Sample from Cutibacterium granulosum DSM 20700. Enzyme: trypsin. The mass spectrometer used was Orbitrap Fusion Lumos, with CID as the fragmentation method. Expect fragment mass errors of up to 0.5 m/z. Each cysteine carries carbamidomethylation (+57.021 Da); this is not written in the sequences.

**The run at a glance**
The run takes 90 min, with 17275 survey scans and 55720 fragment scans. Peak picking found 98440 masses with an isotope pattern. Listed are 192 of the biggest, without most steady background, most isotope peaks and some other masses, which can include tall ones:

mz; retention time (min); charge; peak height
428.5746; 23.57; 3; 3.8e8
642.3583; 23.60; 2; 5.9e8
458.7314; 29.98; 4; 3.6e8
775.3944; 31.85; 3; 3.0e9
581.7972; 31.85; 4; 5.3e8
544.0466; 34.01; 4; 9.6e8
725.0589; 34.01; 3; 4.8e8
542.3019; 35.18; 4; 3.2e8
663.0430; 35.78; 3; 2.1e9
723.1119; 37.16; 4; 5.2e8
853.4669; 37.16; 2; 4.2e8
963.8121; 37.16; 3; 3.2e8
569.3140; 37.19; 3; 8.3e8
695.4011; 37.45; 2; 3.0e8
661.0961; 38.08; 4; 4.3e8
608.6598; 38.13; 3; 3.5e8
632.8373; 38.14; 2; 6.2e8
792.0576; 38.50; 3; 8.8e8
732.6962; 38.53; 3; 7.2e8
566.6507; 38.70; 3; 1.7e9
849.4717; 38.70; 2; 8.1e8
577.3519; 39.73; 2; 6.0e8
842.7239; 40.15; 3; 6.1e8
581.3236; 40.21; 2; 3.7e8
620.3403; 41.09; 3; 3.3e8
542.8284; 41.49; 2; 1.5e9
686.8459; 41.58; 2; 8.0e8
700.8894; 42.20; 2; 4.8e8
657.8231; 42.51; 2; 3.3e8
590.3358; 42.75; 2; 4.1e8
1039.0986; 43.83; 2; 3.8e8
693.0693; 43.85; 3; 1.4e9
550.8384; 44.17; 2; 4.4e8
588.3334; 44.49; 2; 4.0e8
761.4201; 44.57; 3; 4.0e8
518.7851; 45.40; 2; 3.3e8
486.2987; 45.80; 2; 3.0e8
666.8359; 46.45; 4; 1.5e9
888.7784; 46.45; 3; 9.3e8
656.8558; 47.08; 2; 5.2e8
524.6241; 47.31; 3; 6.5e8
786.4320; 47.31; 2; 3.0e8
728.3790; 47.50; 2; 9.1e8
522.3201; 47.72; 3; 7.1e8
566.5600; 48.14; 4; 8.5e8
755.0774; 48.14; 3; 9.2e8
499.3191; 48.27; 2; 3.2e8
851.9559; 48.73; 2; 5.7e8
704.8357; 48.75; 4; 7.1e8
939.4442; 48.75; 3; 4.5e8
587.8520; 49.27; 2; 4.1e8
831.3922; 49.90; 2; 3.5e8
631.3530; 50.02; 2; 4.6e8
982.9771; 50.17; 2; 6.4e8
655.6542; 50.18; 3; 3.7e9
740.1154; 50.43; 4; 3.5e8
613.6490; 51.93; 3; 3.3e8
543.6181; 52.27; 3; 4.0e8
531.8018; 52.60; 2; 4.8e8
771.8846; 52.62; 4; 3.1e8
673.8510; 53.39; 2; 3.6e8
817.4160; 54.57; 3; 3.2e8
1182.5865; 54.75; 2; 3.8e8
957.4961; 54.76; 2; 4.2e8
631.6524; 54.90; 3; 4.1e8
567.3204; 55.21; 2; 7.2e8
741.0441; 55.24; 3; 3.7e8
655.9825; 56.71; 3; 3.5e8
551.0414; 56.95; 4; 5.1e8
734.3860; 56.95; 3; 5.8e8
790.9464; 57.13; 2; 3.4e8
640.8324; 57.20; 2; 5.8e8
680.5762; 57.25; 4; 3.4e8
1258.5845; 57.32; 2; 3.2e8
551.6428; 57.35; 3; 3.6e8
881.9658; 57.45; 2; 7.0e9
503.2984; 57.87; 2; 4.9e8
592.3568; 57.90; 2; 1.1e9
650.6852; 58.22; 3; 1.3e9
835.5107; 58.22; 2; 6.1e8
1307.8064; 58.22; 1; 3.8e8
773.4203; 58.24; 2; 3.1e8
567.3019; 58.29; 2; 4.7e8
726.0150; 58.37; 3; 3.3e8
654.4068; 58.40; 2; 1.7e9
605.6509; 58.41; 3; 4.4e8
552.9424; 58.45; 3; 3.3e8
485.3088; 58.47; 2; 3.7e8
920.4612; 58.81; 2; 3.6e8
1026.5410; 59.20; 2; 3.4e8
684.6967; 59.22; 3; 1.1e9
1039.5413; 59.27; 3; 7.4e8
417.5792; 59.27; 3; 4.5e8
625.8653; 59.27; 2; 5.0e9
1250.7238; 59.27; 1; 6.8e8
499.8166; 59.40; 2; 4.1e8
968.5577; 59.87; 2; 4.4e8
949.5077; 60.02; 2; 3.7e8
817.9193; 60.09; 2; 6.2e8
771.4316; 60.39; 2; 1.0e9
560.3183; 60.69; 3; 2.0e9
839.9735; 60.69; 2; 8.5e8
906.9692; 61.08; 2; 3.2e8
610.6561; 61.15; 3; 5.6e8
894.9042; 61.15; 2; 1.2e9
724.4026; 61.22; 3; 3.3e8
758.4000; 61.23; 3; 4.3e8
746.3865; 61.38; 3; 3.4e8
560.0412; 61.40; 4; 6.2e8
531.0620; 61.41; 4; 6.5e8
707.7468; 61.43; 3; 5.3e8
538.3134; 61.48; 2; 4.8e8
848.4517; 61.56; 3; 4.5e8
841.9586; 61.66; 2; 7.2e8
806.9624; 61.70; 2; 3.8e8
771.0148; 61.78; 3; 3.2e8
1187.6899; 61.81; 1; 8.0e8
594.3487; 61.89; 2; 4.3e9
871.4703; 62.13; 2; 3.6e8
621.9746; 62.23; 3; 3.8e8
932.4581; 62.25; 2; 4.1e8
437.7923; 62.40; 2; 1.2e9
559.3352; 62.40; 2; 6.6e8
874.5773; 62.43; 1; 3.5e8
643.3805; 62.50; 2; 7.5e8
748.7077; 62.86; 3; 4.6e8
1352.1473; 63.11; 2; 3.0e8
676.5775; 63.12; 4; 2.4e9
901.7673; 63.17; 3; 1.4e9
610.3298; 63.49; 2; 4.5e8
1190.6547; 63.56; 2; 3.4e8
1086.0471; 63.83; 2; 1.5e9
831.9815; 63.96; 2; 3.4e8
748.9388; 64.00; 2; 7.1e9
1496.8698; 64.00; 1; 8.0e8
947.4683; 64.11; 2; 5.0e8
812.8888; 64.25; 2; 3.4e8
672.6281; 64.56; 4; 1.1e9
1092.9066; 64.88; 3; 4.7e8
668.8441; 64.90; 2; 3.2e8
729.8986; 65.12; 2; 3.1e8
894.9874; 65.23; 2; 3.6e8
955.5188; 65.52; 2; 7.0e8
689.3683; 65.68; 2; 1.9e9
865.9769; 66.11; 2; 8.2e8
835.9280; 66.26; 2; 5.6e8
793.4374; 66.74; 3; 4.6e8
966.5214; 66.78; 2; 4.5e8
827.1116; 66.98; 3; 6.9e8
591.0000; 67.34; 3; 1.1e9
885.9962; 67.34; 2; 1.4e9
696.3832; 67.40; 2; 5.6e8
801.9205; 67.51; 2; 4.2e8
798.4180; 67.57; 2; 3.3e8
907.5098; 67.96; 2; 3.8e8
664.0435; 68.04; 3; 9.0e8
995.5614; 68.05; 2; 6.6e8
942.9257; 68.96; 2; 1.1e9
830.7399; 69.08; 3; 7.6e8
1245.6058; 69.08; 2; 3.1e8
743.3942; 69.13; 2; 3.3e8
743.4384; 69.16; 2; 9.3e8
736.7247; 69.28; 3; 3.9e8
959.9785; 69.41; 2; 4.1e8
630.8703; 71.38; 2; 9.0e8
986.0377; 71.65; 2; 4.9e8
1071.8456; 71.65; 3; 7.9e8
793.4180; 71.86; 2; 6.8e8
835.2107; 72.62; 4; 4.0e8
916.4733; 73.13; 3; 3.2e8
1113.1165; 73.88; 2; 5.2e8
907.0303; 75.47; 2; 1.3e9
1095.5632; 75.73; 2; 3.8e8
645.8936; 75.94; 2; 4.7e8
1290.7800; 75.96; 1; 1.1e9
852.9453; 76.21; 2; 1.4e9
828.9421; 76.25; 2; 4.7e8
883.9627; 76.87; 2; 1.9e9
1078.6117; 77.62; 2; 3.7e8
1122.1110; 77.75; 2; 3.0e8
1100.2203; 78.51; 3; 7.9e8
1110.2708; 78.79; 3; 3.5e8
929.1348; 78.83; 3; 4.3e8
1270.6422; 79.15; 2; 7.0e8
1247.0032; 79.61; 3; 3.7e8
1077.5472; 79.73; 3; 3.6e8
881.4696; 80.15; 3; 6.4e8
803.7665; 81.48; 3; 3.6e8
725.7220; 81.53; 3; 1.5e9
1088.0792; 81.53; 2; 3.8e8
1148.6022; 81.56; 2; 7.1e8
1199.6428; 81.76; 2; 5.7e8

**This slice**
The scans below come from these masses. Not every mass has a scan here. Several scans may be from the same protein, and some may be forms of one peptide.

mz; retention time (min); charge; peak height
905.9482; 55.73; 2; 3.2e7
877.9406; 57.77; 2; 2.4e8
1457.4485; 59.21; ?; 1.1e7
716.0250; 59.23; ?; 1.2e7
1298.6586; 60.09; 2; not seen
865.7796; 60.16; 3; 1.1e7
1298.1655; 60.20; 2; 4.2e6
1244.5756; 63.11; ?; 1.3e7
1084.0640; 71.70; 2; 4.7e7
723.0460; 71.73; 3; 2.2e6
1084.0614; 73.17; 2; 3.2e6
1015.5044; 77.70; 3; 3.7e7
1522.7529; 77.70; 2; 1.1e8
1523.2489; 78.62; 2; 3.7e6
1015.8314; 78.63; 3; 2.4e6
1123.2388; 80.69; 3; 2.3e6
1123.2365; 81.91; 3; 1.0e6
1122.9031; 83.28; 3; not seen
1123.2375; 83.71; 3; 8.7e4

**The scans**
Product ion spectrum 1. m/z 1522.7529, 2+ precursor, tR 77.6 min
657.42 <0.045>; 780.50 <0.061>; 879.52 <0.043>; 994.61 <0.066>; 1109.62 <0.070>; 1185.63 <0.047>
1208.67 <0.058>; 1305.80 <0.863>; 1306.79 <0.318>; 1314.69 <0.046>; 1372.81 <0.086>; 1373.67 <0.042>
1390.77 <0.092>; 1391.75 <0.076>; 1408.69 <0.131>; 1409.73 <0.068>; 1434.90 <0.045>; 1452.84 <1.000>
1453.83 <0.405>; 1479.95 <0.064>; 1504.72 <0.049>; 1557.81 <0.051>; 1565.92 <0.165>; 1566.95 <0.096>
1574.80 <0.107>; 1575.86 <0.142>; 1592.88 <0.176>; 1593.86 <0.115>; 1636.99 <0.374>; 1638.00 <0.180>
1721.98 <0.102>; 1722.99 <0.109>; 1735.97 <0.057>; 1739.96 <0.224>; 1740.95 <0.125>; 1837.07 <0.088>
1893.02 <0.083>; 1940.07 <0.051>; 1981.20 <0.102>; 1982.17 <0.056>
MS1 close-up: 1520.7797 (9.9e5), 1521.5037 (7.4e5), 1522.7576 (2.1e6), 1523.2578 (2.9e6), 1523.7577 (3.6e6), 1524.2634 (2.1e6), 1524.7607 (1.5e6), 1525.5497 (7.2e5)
Candidate: ATLGNMSPEYGSTVAIFPVDDVTLDYLR
Probability correct: 0.90
Other possibilities: none found
Source protein: Aconitate hydratase (acnA, U1GJL3)
Identified fragments: y6 = 780.50 | y7 = 879.52 | y8 = 994.61 | y9 = 1109.62 | y11 = 1305.80 | y12 = 1452.84 | y13 = 1565.92 | y14 = 1636.99 | y15 = 1735.97 | y16 = 1837.07 | y18 = 1981.20 | y21^2 = 1185.63 | b14 = 1408.69 | b15 = 1479.95 | b16 = 1592.88 | b17 = 1739.96 | y12-H2O = 1434.90 | b7-H2O = 657.42 | b14-H2O = 1390.77 | b16-H2O = 1574.80 | b16-NH3 = 1575.86 | b17-H2O = 1721.98 | y11 13C = 1306.79 | b14 13C = 1409.73 | y12 13C = 1453.83 | y13 13C = 1566.95 | b16 13C = 1593.86 | y14 13C = 1638.00 | b17-H2O 13C = 1722.99 | b17 13C = 1740.95 | y18 13C = 1982.17

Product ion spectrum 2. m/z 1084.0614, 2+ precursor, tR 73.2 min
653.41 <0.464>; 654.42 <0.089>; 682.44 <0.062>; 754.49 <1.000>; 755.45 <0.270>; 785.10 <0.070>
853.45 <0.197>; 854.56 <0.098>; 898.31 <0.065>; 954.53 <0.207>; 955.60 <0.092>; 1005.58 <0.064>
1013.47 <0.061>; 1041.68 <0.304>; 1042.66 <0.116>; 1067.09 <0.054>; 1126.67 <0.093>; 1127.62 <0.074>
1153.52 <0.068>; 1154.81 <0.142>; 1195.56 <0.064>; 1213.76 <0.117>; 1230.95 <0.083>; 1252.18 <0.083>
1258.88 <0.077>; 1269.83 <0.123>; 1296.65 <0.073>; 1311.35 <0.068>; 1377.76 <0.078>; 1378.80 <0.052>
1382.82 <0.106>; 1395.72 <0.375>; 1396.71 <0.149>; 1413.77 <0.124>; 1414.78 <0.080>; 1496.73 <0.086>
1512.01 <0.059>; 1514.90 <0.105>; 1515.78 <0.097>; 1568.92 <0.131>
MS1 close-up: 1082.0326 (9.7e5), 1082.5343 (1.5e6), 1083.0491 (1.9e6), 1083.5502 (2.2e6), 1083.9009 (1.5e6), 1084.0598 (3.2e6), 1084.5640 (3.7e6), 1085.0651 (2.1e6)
Candidate: YSEYLELDLSTVTPAIAGPK
Probability correct: 0.90
Other possibilities: none found
Source protein: Aconitate hydratase (acnA, U1GJL3)
Identified fragments: y7 = 653.41 | y8 = 754.49 | y9 = 853.45 | y10 = 954.53 | y11 = 1041.68 | y12 = 1154.81 | y13 = 1269.83 | y14 = 1382.82 | y15 = 1512.01 | b7 = 898.31 | b8 = 1013.47 | b9 = 1126.67 | b10 = 1213.76 | b12 = 1413.77 | b13 = 1514.90 | b10-H2O = 1195.56 | b11-H2O = 1296.65 | b12-H2O = 1395.72 | b13-H2O = 1496.73 | y7 13C = 654.42 | y8 13C = 755.45 | y9 13C = 854.56 | y10 13C = 955.60 | y11 13C = 1042.66 | b9 13C = 1127.62 | b12-H2O 13C = 1396.71 | b12 13C = 1414.78 | b13 13C = 1515.78

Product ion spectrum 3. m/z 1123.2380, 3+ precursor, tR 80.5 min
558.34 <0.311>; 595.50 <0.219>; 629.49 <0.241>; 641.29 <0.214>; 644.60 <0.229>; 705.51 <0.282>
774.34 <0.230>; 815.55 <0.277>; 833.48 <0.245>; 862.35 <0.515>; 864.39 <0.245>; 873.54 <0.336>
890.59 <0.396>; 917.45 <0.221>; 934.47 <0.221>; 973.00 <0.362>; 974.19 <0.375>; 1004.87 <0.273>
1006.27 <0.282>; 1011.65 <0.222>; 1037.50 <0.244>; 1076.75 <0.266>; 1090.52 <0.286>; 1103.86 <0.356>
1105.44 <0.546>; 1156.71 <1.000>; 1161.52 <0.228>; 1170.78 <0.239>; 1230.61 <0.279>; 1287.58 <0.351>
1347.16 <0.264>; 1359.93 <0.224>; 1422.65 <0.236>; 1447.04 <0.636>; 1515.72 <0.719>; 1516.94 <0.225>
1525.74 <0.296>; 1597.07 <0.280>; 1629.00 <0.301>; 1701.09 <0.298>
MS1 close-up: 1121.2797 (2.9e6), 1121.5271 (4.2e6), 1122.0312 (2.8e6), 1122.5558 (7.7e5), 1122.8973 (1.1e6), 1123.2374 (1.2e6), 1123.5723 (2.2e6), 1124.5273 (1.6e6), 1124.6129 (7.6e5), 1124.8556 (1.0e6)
Candidate: SFELAN[Deamidated]GAVTVAAITSCTNTSNPSVMIAAGLVAK as its M+1 isotope
Probability correct: 0.90
Other possibilities: none found
Source protein: Aconitate hydratase (acnA, U1GJL3)
Identified fragments: y6 = 558.34 | y7 = 629.49 | y9 = 873.54 | y12 = 1156.71 | y18^2 = 917.45 | y20^2 = 1011.65 | y22^2 = 1103.86 | b9 = 890.59 | b11 = 1090.52 | b12 = 1161.52 | b31^2 = 1525.74 | b8-NH3 = 774.34 | b16-H2O = 1515.72 | y25-NH3^2 or y25-H2O^2 = 1230.61

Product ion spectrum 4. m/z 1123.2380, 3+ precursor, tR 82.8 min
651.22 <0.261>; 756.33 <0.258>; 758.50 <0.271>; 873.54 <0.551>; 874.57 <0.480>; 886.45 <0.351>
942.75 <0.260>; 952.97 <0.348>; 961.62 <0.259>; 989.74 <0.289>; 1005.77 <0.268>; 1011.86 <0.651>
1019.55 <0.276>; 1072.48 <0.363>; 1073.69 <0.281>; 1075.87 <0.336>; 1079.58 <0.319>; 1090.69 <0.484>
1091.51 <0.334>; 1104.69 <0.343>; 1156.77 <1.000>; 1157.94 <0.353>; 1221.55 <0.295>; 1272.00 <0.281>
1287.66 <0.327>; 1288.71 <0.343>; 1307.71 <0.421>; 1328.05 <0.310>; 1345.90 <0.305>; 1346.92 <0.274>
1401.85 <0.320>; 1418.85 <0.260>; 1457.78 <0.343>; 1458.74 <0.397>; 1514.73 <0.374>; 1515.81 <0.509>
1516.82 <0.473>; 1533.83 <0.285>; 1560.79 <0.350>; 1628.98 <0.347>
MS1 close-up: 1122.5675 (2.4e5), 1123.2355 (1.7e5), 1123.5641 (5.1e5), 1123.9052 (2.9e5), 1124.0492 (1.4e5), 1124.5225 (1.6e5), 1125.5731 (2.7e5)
Candidate: SFELAN[Deamidated]GAVTVAAITSCTNTSNPSVMIAAGLVAK as its M+1 isotope
Probability correct: 0.40
Other possibilities: SFELAN[Deamidated]GAVTVAAITSCTN[Deamidated]TSNPSVMIAAGLVAK, 0.10; SFELAN[Deamidated]GAVTVAAITSCTNTSN[Deamidated]PSVMIAAGLVAK, 0.05
Source protein: Aconitate hydratase (acnA, U1GJL3), if the peptide is right
Identified fragments for the leading candidate: y9 = 873.54 | y12 = 1156.77 | y15 = 1458.74 | y20^2 = 1011.86 | y26^2 = 1288.71 | b11 = 1090.69 | b14 = 1345.90 | b16 = 1533.83 | b20^2 = 1005.77 | b16-H2O = 1515.81 | a15 = 1418.85 | b11 13C = 1091.51 | y12 13C = 1157.94 | b14 13C = 1346.92 | b16-H2O 13C = 1516.82

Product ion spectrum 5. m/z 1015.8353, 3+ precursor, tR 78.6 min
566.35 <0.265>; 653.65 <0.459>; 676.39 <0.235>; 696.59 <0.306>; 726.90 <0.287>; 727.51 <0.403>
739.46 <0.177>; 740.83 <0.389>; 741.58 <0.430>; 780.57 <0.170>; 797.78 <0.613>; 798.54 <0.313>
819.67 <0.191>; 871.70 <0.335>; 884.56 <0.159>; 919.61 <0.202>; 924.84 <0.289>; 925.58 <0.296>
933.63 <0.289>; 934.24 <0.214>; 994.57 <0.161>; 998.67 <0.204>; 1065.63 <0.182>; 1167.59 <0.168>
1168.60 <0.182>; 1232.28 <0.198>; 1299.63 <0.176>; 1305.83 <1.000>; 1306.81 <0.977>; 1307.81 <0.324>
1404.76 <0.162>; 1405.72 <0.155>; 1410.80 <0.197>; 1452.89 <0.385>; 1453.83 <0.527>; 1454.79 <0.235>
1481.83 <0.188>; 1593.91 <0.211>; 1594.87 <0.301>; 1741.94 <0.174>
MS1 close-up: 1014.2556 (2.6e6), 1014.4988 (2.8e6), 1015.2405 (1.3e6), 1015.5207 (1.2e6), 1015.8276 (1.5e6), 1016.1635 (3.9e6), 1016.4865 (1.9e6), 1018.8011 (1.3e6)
Relative to scan 1, the neutral mass is about 0.99 Da heavier. Shared peaks include scan 1's y6, y8, y11 and y12.
Candidate: ATLGN[Deamidated]MSPEYGSTVAIFPVDDVTLDYLR
Probability correct: 0.80
Other possibilities: none found
Source protein: Aconitate hydratase (acnA, U1GJL3), if the peptide is right
Identified fragments: y4 = 566.35 | y6 = 780.57 | y8 = 994.57 | y11 = 1305.83 | y11^2 = 653.65 | y12 = 1452.89 | b7 = 676.39 | b10 = 1065.63 | b15^2 = 740.83 | b16 = 1593.91 | b16^2 = 797.78 | b9-H2O = 884.56 | b14-H2O^2 = 696.59 | y11 13C = 1306.81

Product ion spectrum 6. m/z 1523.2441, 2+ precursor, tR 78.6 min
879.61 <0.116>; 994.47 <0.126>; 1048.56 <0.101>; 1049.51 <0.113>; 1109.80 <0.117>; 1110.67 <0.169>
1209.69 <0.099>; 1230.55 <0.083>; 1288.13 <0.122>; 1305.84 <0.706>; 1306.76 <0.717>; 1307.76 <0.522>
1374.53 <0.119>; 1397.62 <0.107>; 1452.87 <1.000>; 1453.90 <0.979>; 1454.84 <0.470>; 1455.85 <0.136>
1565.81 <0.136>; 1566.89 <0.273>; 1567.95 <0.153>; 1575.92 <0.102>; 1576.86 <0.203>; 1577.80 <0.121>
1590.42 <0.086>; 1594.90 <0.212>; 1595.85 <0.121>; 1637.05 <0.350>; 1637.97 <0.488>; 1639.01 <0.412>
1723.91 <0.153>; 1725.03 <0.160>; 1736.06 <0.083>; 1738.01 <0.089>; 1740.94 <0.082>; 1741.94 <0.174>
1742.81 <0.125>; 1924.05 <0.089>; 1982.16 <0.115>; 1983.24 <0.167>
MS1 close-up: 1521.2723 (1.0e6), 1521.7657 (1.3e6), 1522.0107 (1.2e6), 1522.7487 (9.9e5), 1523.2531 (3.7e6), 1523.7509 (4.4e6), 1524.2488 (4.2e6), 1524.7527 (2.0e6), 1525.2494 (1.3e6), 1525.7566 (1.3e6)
Compared with scan 1, this peptide measures about 0.98 Da heavier. Recurring here: scan 1's y7, y8, y9, y11, y12, y13, y14 and y15.
Candidate: ATLGN[Deamidated]MSPEYGSTVAIFPVDDVTLDYLR
Probability correct: 0.75
Other possibilities: none found
Source protein: Aconitate hydratase (acnA, U1GJL3), if the peptide is right
Identified fragments: y7 = 879.61 | y8 = 994.47 | y9 = 1109.80 | y11 = 1305.84 | y12 = 1452.87 | y13 = 1565.81 | y14 = 1637.05 | y15 = 1736.06 | y17 = 1924.05 | b12 = 1209.69 | b17 = 1740.94 | b10-NH3 = 1048.56 | b16-H2O = 1575.92 | b16-NH3 = 1576.86 | b17-NH3 = 1723.91 | y11 13C = 1306.76 | y12 13C = 1453.90 | b16-NH3 13C = 1577.80 | b17-NH3 13C = 1725.03

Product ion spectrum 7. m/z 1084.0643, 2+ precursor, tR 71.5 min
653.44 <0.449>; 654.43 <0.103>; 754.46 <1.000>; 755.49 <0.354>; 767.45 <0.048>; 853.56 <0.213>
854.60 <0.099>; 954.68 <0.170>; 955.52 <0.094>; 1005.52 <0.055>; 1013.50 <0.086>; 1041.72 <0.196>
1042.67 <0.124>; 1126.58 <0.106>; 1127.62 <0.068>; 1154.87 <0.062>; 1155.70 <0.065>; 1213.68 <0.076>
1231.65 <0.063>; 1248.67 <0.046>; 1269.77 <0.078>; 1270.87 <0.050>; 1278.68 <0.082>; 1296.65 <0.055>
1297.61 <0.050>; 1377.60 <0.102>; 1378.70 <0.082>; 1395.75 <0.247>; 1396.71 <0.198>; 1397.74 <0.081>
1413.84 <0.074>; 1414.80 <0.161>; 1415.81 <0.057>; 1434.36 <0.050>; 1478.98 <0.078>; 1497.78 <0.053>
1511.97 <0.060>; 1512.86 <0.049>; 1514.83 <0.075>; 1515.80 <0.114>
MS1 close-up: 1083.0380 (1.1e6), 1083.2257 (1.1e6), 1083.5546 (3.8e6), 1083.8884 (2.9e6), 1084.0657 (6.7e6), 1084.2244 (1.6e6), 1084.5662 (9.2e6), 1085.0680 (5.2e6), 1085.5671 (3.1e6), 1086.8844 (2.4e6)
The same precursor as scan 2, but 2 min earlier. Recurring here: that scan's y7, y8, y9, y10, y11, y12, y13 and y15.
Candidate: YSEYLELDLSTVTPAIAGPK
Probability correct: 0.90
Other possibilities: none found
Source protein: Aconitate hydratase (acnA, U1GJL3)
Identified fragments: y7 = 653.44 | y8 = 754.46 | y9 = 853.56 | y10 = 954.68 | y11 = 1041.72 | y12 = 1154.87 | y13 = 1269.77 | y15 = 1511.97 | b8 = 1013.50 | b9 = 1126.58 | b10 = 1213.68 | b12 = 1413.84 | b13 = 1514.83 | b6-H2O = 767.45 | b11-H2O = 1296.65 | b12-H2O = 1395.75 | b13-NH3 = 1497.78 | y7 13C = 654.43 | y8 13C = 755.49 | y9 13C = 854.60 | y10 13C = 955.52 | y11 13C = 1042.67 | b9 13C = 1127.62 | y13 13C = 1270.87 | b11-H2O 13C = 1297.61 | b12-H2O 13C = 1396.71 | y15 13C = 1512.86

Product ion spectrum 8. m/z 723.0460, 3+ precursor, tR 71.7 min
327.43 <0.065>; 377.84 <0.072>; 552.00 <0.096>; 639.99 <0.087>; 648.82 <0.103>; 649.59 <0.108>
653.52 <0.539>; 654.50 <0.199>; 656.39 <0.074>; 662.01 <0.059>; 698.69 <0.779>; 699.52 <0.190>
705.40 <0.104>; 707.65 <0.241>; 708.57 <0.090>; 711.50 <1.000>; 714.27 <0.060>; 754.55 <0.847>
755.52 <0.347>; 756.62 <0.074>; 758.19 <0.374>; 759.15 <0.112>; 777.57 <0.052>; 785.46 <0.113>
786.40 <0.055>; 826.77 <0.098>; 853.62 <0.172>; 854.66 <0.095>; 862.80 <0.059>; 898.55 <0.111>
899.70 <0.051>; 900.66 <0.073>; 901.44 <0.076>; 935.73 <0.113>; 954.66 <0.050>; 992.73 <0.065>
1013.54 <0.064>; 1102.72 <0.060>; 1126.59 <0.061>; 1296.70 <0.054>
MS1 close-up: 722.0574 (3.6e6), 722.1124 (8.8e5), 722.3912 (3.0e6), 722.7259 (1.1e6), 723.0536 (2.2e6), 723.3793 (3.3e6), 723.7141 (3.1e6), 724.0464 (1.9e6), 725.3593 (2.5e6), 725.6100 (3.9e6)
Same neutral mass as scan 7, at another charge and at about the same time. Recurring here: scan 7's b8, b9, y7, y8, y9 and y10.
Candidate: YSEYLELDLSTVTPAIAGPK
Probability correct: 0.90
Other possibilities: none found
Source protein: Aconitate hydratase (acnA, U1GJL3)
Identified fragments: y7 = 653.52 | y7^2 = 327.43 | y8 = 754.55 | y8^2 = 377.84 | y9 = 853.62 | y10 = 954.66 | b5 = 656.39 | b6 = 785.46 | b7 = 898.55 | b8 = 1013.54 | b9 = 1126.59 | b12^2 = 707.65 | b13^2 = 758.19 | b11-H2O = 1296.70 | b11-H2O^2 = 648.82 | b12-H2O^2 = 698.69 | y7 13C = 654.50 | y8 13C = 755.52 | b6 13C = 786.40 | y9 13C = 854.66 | b7 13C = 899.70

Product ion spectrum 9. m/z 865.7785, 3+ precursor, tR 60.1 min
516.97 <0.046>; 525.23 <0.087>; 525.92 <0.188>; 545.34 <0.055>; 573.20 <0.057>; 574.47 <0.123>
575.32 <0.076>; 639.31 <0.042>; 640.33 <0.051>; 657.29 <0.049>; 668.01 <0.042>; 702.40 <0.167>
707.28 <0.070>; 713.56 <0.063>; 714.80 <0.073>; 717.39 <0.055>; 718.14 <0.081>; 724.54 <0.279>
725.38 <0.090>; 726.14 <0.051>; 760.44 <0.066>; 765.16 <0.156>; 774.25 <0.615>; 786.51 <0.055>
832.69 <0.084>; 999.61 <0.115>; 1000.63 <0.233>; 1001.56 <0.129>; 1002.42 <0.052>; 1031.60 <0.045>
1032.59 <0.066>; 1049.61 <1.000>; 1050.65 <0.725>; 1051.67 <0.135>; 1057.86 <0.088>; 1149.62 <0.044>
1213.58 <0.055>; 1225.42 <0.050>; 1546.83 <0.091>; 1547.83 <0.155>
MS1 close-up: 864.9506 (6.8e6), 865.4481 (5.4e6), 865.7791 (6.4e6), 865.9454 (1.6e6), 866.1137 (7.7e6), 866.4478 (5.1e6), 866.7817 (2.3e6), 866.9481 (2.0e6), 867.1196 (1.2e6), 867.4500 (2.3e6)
Candidate: IELTEAKESFEGLVPSYTSNPGVK
Probability correct: 0.90
Other possibilities: none found
Source protein: Aconitate hydratase (acnA, U1GJL3)
Identified fragments: y7 = 702.40 | y10 = 1049.61 | y10^2 = 525.23 | b6 = 657.29 | b12^2 = 668.01 | b14 = 1546.83 | b14^2 = 774.25 | b23^2 = 1225.42 | y10-H2O = 1031.60 | y16-H2O^2 = 832.69 | b14-H2O^2 = 765.16 | y14^2 or b13^2 = 724.54 | y10 13C = 1050.65

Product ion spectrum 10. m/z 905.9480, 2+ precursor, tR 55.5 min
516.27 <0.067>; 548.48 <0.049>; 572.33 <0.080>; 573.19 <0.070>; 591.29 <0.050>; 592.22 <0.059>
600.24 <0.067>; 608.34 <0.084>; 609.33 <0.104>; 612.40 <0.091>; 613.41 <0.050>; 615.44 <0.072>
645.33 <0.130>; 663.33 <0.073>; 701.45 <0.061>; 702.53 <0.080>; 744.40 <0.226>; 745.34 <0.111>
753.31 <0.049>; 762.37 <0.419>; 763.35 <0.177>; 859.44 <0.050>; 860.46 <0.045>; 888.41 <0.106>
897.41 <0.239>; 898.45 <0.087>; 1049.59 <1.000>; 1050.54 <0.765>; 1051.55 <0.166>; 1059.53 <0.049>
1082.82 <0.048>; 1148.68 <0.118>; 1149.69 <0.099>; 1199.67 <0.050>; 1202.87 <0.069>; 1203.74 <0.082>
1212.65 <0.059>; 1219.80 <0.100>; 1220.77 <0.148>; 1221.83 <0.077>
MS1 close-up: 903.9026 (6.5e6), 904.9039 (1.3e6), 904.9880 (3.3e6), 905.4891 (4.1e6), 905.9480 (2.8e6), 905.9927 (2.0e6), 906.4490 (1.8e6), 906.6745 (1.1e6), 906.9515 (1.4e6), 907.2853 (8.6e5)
Compared with scan 9, this peptide measures about 784.43 Da lighter. Shared peaks include scan 9's y7 and y10. Shifted by that mass: scan 9's b14 to 762.37 (b7 here).
Candidate: ESFEGLVPSYTSNPGVK
Probability correct: 0.90
Other possibilities: none found
Source protein: Aconitate hydratase (acnA, U1GJL3)
Identified fragments: y7 = 702.53 | y10 = 1049.59 | y11 = 1148.68 | b6 = 663.33 | b7 = 762.37 | b8 = 859.44 | y10-H2O^2 = 516.27 | b6-H2O = 645.33 | b7-H2O = 744.40 | b7-H2O 13C = 745.34 | b7 13C = 763.35 | y10 13C = 1050.54 | y11 13C = 1149.69

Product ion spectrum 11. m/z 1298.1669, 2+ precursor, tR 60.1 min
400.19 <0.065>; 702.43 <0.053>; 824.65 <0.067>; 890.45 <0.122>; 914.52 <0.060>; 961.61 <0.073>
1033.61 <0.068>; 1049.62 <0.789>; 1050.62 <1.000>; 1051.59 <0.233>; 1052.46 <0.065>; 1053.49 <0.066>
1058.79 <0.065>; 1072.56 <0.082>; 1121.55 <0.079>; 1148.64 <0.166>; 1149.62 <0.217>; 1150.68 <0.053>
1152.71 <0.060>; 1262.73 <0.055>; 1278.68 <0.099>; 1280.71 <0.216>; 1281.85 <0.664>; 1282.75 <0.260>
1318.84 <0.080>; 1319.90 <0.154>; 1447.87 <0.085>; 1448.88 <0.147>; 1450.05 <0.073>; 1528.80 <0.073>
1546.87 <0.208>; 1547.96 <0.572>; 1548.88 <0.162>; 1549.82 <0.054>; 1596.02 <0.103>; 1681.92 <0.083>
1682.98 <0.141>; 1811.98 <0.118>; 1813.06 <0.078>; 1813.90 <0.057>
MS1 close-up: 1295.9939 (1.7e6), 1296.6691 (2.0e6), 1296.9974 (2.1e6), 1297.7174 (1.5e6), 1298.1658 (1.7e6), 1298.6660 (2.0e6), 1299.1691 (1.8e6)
Same neutral mass as scan 9, in a different charge state and at about the same time. Shared peaks include that scan's b14, y7 and y10.
Candidate: IELTEAKESFEGLVPSYTSNPGVK
Probability correct: 0.90
Other possibilities: none found
Source protein: Aconitate hydratase (acnA, U1GJL3)
Identified fragments: y4 = 400.19 | y7 = 702.43 | y10 = 1049.62 | y13 = 1318.84 | y16 = 1681.92 | b8 = 914.52 | b14 = 1546.87 | b14-H2O = 1528.80 | y11 or b10 = 1148.64 | y14 or b13 = 1447.87

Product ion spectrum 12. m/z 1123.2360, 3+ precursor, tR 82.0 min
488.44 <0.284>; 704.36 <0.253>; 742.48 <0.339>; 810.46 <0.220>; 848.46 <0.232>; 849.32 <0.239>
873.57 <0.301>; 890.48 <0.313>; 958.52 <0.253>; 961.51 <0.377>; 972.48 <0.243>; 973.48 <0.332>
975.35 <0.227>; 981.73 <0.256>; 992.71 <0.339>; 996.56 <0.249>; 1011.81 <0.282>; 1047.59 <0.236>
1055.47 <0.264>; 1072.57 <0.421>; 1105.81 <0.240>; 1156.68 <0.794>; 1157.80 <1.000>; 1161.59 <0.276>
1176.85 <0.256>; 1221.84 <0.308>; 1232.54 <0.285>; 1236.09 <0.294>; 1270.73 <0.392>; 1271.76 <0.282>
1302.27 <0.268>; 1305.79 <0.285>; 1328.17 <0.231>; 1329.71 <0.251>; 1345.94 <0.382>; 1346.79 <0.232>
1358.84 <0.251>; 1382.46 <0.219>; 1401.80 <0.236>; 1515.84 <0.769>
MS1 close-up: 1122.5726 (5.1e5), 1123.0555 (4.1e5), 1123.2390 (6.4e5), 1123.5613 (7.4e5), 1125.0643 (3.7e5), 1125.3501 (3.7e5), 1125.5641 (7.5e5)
Candidate: SFELAN[Deamidated]GAVTVAAITSCTNTSN[Deamidated]PSVMIAAGLVAK
Probability correct: 0.65
Other possibilities: SFELAN[Deamidated]GAVTVAAITSCTN[Deamidated]TSNPSVMIAAGLVAK, 0.10
Source protein: Aconitate hydratase (acnA, U1GJL3), if the peptide is right
Identified fragments for the leading candidate: y8 = 742.48 | y9 = 873.57 | y10 = 972.48 | y12 = 1156.68 | y13 = 1271.76 | y14 = 1358.84 | y19^2 = 961.51 | b9 = 890.48 | b12 = 1161.59 | b13 = 1232.54 | y29-H2O^2 = 1401.80 | b10-H2O = 973.48 | b11-H2O = 1072.57 | b16-H2O = 1515.84 | b20-H2O^2 = 996.56

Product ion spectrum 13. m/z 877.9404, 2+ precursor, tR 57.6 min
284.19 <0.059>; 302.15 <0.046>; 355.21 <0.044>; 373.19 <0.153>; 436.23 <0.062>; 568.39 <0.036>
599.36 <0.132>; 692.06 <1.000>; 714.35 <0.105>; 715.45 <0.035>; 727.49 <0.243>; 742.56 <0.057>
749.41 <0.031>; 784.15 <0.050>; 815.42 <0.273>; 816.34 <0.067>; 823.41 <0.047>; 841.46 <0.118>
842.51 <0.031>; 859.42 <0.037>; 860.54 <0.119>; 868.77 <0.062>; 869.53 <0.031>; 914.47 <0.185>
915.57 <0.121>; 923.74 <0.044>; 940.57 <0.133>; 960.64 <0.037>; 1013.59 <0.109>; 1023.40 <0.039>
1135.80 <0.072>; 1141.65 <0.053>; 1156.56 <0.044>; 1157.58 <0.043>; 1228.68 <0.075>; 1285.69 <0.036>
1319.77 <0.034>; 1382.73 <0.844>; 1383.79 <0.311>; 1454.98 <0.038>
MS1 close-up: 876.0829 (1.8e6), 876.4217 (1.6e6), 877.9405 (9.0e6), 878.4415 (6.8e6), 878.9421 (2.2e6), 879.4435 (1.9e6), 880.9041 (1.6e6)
Candidate: TSLAPGSQVVTDYFNR
Probability correct: 0.99
Other possibilities: none found
Source protein: Aconitate hydratase (acnA, U1GJL3)
Identified fragments: y3 = 436.23 | y4 = 599.36 | y5 = 714.35 | y6 = 815.42 | y7 = 914.47 | y8 = 1013.59 | y9 = 1141.65 | y10 = 1228.68 | y11 = 1285.69 | y12 = 1382.73 | y12^2 = 692.06 | y13^2 = 727.49 | y14^2 = 784.15 | b3 = 302.15 | b4 = 373.19 | b8 = 742.56 | b9 = 841.46 | b10 = 940.57 | b12 = 1156.56 | b13 = 1319.77 | b3-H2O = 284.19 | b4-H2O = 355.21 | b9-H2O = 823.41 | y5 13C = 715.45 | y6 13C = 816.34 | b9 13C = 842.51 | y7 13C = 915.57 | y12 13C = 1383.79

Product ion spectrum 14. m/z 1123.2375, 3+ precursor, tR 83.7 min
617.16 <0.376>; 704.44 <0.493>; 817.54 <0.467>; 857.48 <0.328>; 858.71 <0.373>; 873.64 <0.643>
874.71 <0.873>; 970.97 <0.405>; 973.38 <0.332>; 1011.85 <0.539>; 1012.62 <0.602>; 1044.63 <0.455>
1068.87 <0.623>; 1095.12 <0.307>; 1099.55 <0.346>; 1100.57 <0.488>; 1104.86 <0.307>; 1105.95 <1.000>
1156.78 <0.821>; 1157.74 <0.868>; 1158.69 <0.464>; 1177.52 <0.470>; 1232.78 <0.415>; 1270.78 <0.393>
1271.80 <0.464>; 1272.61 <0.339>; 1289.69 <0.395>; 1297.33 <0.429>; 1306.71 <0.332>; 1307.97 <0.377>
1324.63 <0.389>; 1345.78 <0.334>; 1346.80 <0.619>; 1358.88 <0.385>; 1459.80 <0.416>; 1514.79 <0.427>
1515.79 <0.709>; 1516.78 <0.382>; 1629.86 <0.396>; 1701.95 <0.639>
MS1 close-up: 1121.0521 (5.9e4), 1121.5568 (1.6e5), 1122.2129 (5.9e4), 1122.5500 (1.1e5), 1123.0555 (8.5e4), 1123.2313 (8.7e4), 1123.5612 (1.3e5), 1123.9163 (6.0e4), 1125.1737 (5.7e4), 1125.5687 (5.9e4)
Candidate: SFELAN[Deamidated]GAVTVAAITSCTNTSN[Deamidated]PSVMIAAGLVAK
Probability correct: 0.25
Other possibilities: SFELAN[Deamidated]GAVTVAAITSCTNTSNPSVMIAAGLVAK as its M+1 isotope, 0.15
Source protein: Aconitate hydratase (acnA, U1GJL3), if the peptide is right
Identified fragments for the leading candidate: y9 = 873.64 | y12 = 1156.78 | y13 = 1271.80 | y14 = 1358.88 | y15 = 1459.80 | y21^2 = 1068.87 | y27^2 = 1324.63 | b13 = 1232.78 | b14 = 1345.78 | y13 13C = 1272.61

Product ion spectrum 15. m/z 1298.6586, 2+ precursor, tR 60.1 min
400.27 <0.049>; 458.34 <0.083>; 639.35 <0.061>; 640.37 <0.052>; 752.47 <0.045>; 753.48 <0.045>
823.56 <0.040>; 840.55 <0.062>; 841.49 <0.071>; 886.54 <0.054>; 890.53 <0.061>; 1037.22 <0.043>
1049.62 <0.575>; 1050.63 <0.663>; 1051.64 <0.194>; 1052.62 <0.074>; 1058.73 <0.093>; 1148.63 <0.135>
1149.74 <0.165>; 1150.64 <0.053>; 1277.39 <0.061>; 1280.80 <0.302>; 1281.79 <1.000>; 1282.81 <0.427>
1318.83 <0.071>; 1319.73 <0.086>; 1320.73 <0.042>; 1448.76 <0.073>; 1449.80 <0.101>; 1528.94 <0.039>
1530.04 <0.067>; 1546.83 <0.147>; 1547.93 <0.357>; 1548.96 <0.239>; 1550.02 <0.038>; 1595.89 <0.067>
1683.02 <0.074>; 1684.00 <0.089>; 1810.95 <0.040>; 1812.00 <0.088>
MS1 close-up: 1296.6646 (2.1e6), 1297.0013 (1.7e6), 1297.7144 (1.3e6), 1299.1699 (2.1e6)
Candidate: IELTEAKESFEGLVPSYTSN[Deamidated]PGVK
Probability correct: 0.75
Other possibilities: none found
Source protein: Aconitate hydratase (acnA, U1GJL3), if the peptide is right
Identified fragments: y4 = 400.27 | y10 = 1050.63 | y11 = 1149.74 | y13 = 1319.73 | y14 = 1448.76 | y15 = 1595.89 | y16 = 1683.02 | y17 = 1812.00 | b10 = 1148.63 | b14 = 1546.83 | b6-H2O = 639.35 | b14-H2O = 1528.94 | a8 = 886.54 | y10 13C = 1051.64 | y11 13C = 1150.64 | y13 13C = 1320.73 | y16 13C = 1684.00

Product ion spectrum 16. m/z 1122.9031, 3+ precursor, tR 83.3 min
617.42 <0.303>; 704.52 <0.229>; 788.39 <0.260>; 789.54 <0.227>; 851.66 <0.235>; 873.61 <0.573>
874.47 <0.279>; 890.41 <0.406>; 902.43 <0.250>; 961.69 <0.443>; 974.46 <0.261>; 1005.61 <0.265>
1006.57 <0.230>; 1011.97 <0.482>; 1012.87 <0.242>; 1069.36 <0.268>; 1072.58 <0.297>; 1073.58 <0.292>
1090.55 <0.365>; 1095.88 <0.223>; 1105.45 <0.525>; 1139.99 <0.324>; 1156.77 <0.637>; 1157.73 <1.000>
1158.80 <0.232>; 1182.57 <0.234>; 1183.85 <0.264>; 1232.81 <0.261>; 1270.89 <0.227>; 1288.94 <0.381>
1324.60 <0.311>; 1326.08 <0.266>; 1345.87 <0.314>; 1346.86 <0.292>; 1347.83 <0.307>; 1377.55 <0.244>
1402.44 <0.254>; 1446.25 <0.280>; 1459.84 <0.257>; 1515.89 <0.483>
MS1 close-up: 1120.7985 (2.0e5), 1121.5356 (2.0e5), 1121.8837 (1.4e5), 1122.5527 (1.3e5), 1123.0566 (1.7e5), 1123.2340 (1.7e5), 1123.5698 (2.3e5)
Candidate: SFELAN[Deamidated]GAVTVAAITSCTNTSNPSVMIAAGLVAK
Probability correct: 0.85
Other possibilities: none found
Source protein: Aconitate hydratase (acnA, U1GJL3)
Identified fragments: y9 = 873.61 | y12 = 1156.77 | y13 = 1270.89 | y20^2 = 1011.97 | y26^2 = 1288.94 | y27^2 = 1324.60 | b9 = 890.41 | b11 = 1090.55 | b13 = 1232.81 | b14 = 1345.87 | b20^2 = 1005.61 | b10-NH3 = 974.46 | b11-H2O = 1072.58 | b16-H2O = 1515.89 | y9 13C = 874.47 | b14 13C = 1346.86

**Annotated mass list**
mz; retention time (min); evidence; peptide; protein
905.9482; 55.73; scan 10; ESFEGLVPSYTSNPGVK; acnA
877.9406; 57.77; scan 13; TSLAPGSQVVTDYFNR; acnA
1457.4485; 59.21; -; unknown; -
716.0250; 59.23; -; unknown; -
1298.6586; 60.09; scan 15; IELTEAKESFEGLVPSYTSN[Deamidated]PGVK (uncertain); acnA, if the peptide is right
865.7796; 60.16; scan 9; IELTEAKESFEGLVPSYTSNPGVK; acnA
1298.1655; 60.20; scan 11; IELTEAKESFEGLVPSYTSNPGVK; acnA
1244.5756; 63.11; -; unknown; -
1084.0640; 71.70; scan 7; YSEYLELDLSTVTPAIAGPK; acnA
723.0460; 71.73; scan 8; YSEYLELDLSTVTPAIAGPK; acnA
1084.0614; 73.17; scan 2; YSEYLELDLSTVTPAIAGPK; acnA
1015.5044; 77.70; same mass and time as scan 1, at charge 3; ATLGNMSPEYGSTVAIFPVDDVTLDYLR; acnA
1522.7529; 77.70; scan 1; ATLGNMSPEYGSTVAIFPVDDVTLDYLR; acnA
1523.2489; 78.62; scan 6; ATLGN[Deamidated]MSPEYGSTVAIFPVDDVTLDYLR (uncertain); acnA, if the peptide is right
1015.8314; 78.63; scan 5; ATLGN[Deamidated]MSPEYGSTVAIFPVDDVTLDYLR (uncertain); acnA, if the peptide is right
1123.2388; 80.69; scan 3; SFELAN[Deamidated]GAVTVAAITSCTNTSNPSVMIAAGLVAK as its M+1 isotope; acnA
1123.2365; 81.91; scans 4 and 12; SFELAN[Deamidated]GAVTVAAITSCTNTSN[Deamidated]PSVMIAAGLVAK (uncertain); acnA, if the peptide is right
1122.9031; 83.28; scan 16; SFELAN[Deamidated]GAVTVAAITSCTNTSNPSVMIAAGLVAK; acnA
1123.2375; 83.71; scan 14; SFELAN[Deamidated]GAVTVAAITSCTNTSN[Deamidated]PSVMIAAGLVAK (only a guess); acnA, if the peptide is right

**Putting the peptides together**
- Scans 1, 2, 3, 7, 8, 9, 10, 11, 13 and 16: 6 peptides of Aconitate hydratase (acnA, U1GJL3). These scans cover residues 296-323, 354-373, 379-402, 412-445 and 460-475 of its 888 residues. Scans 4, 5, 6, 12, 14 and 15 may belong here too.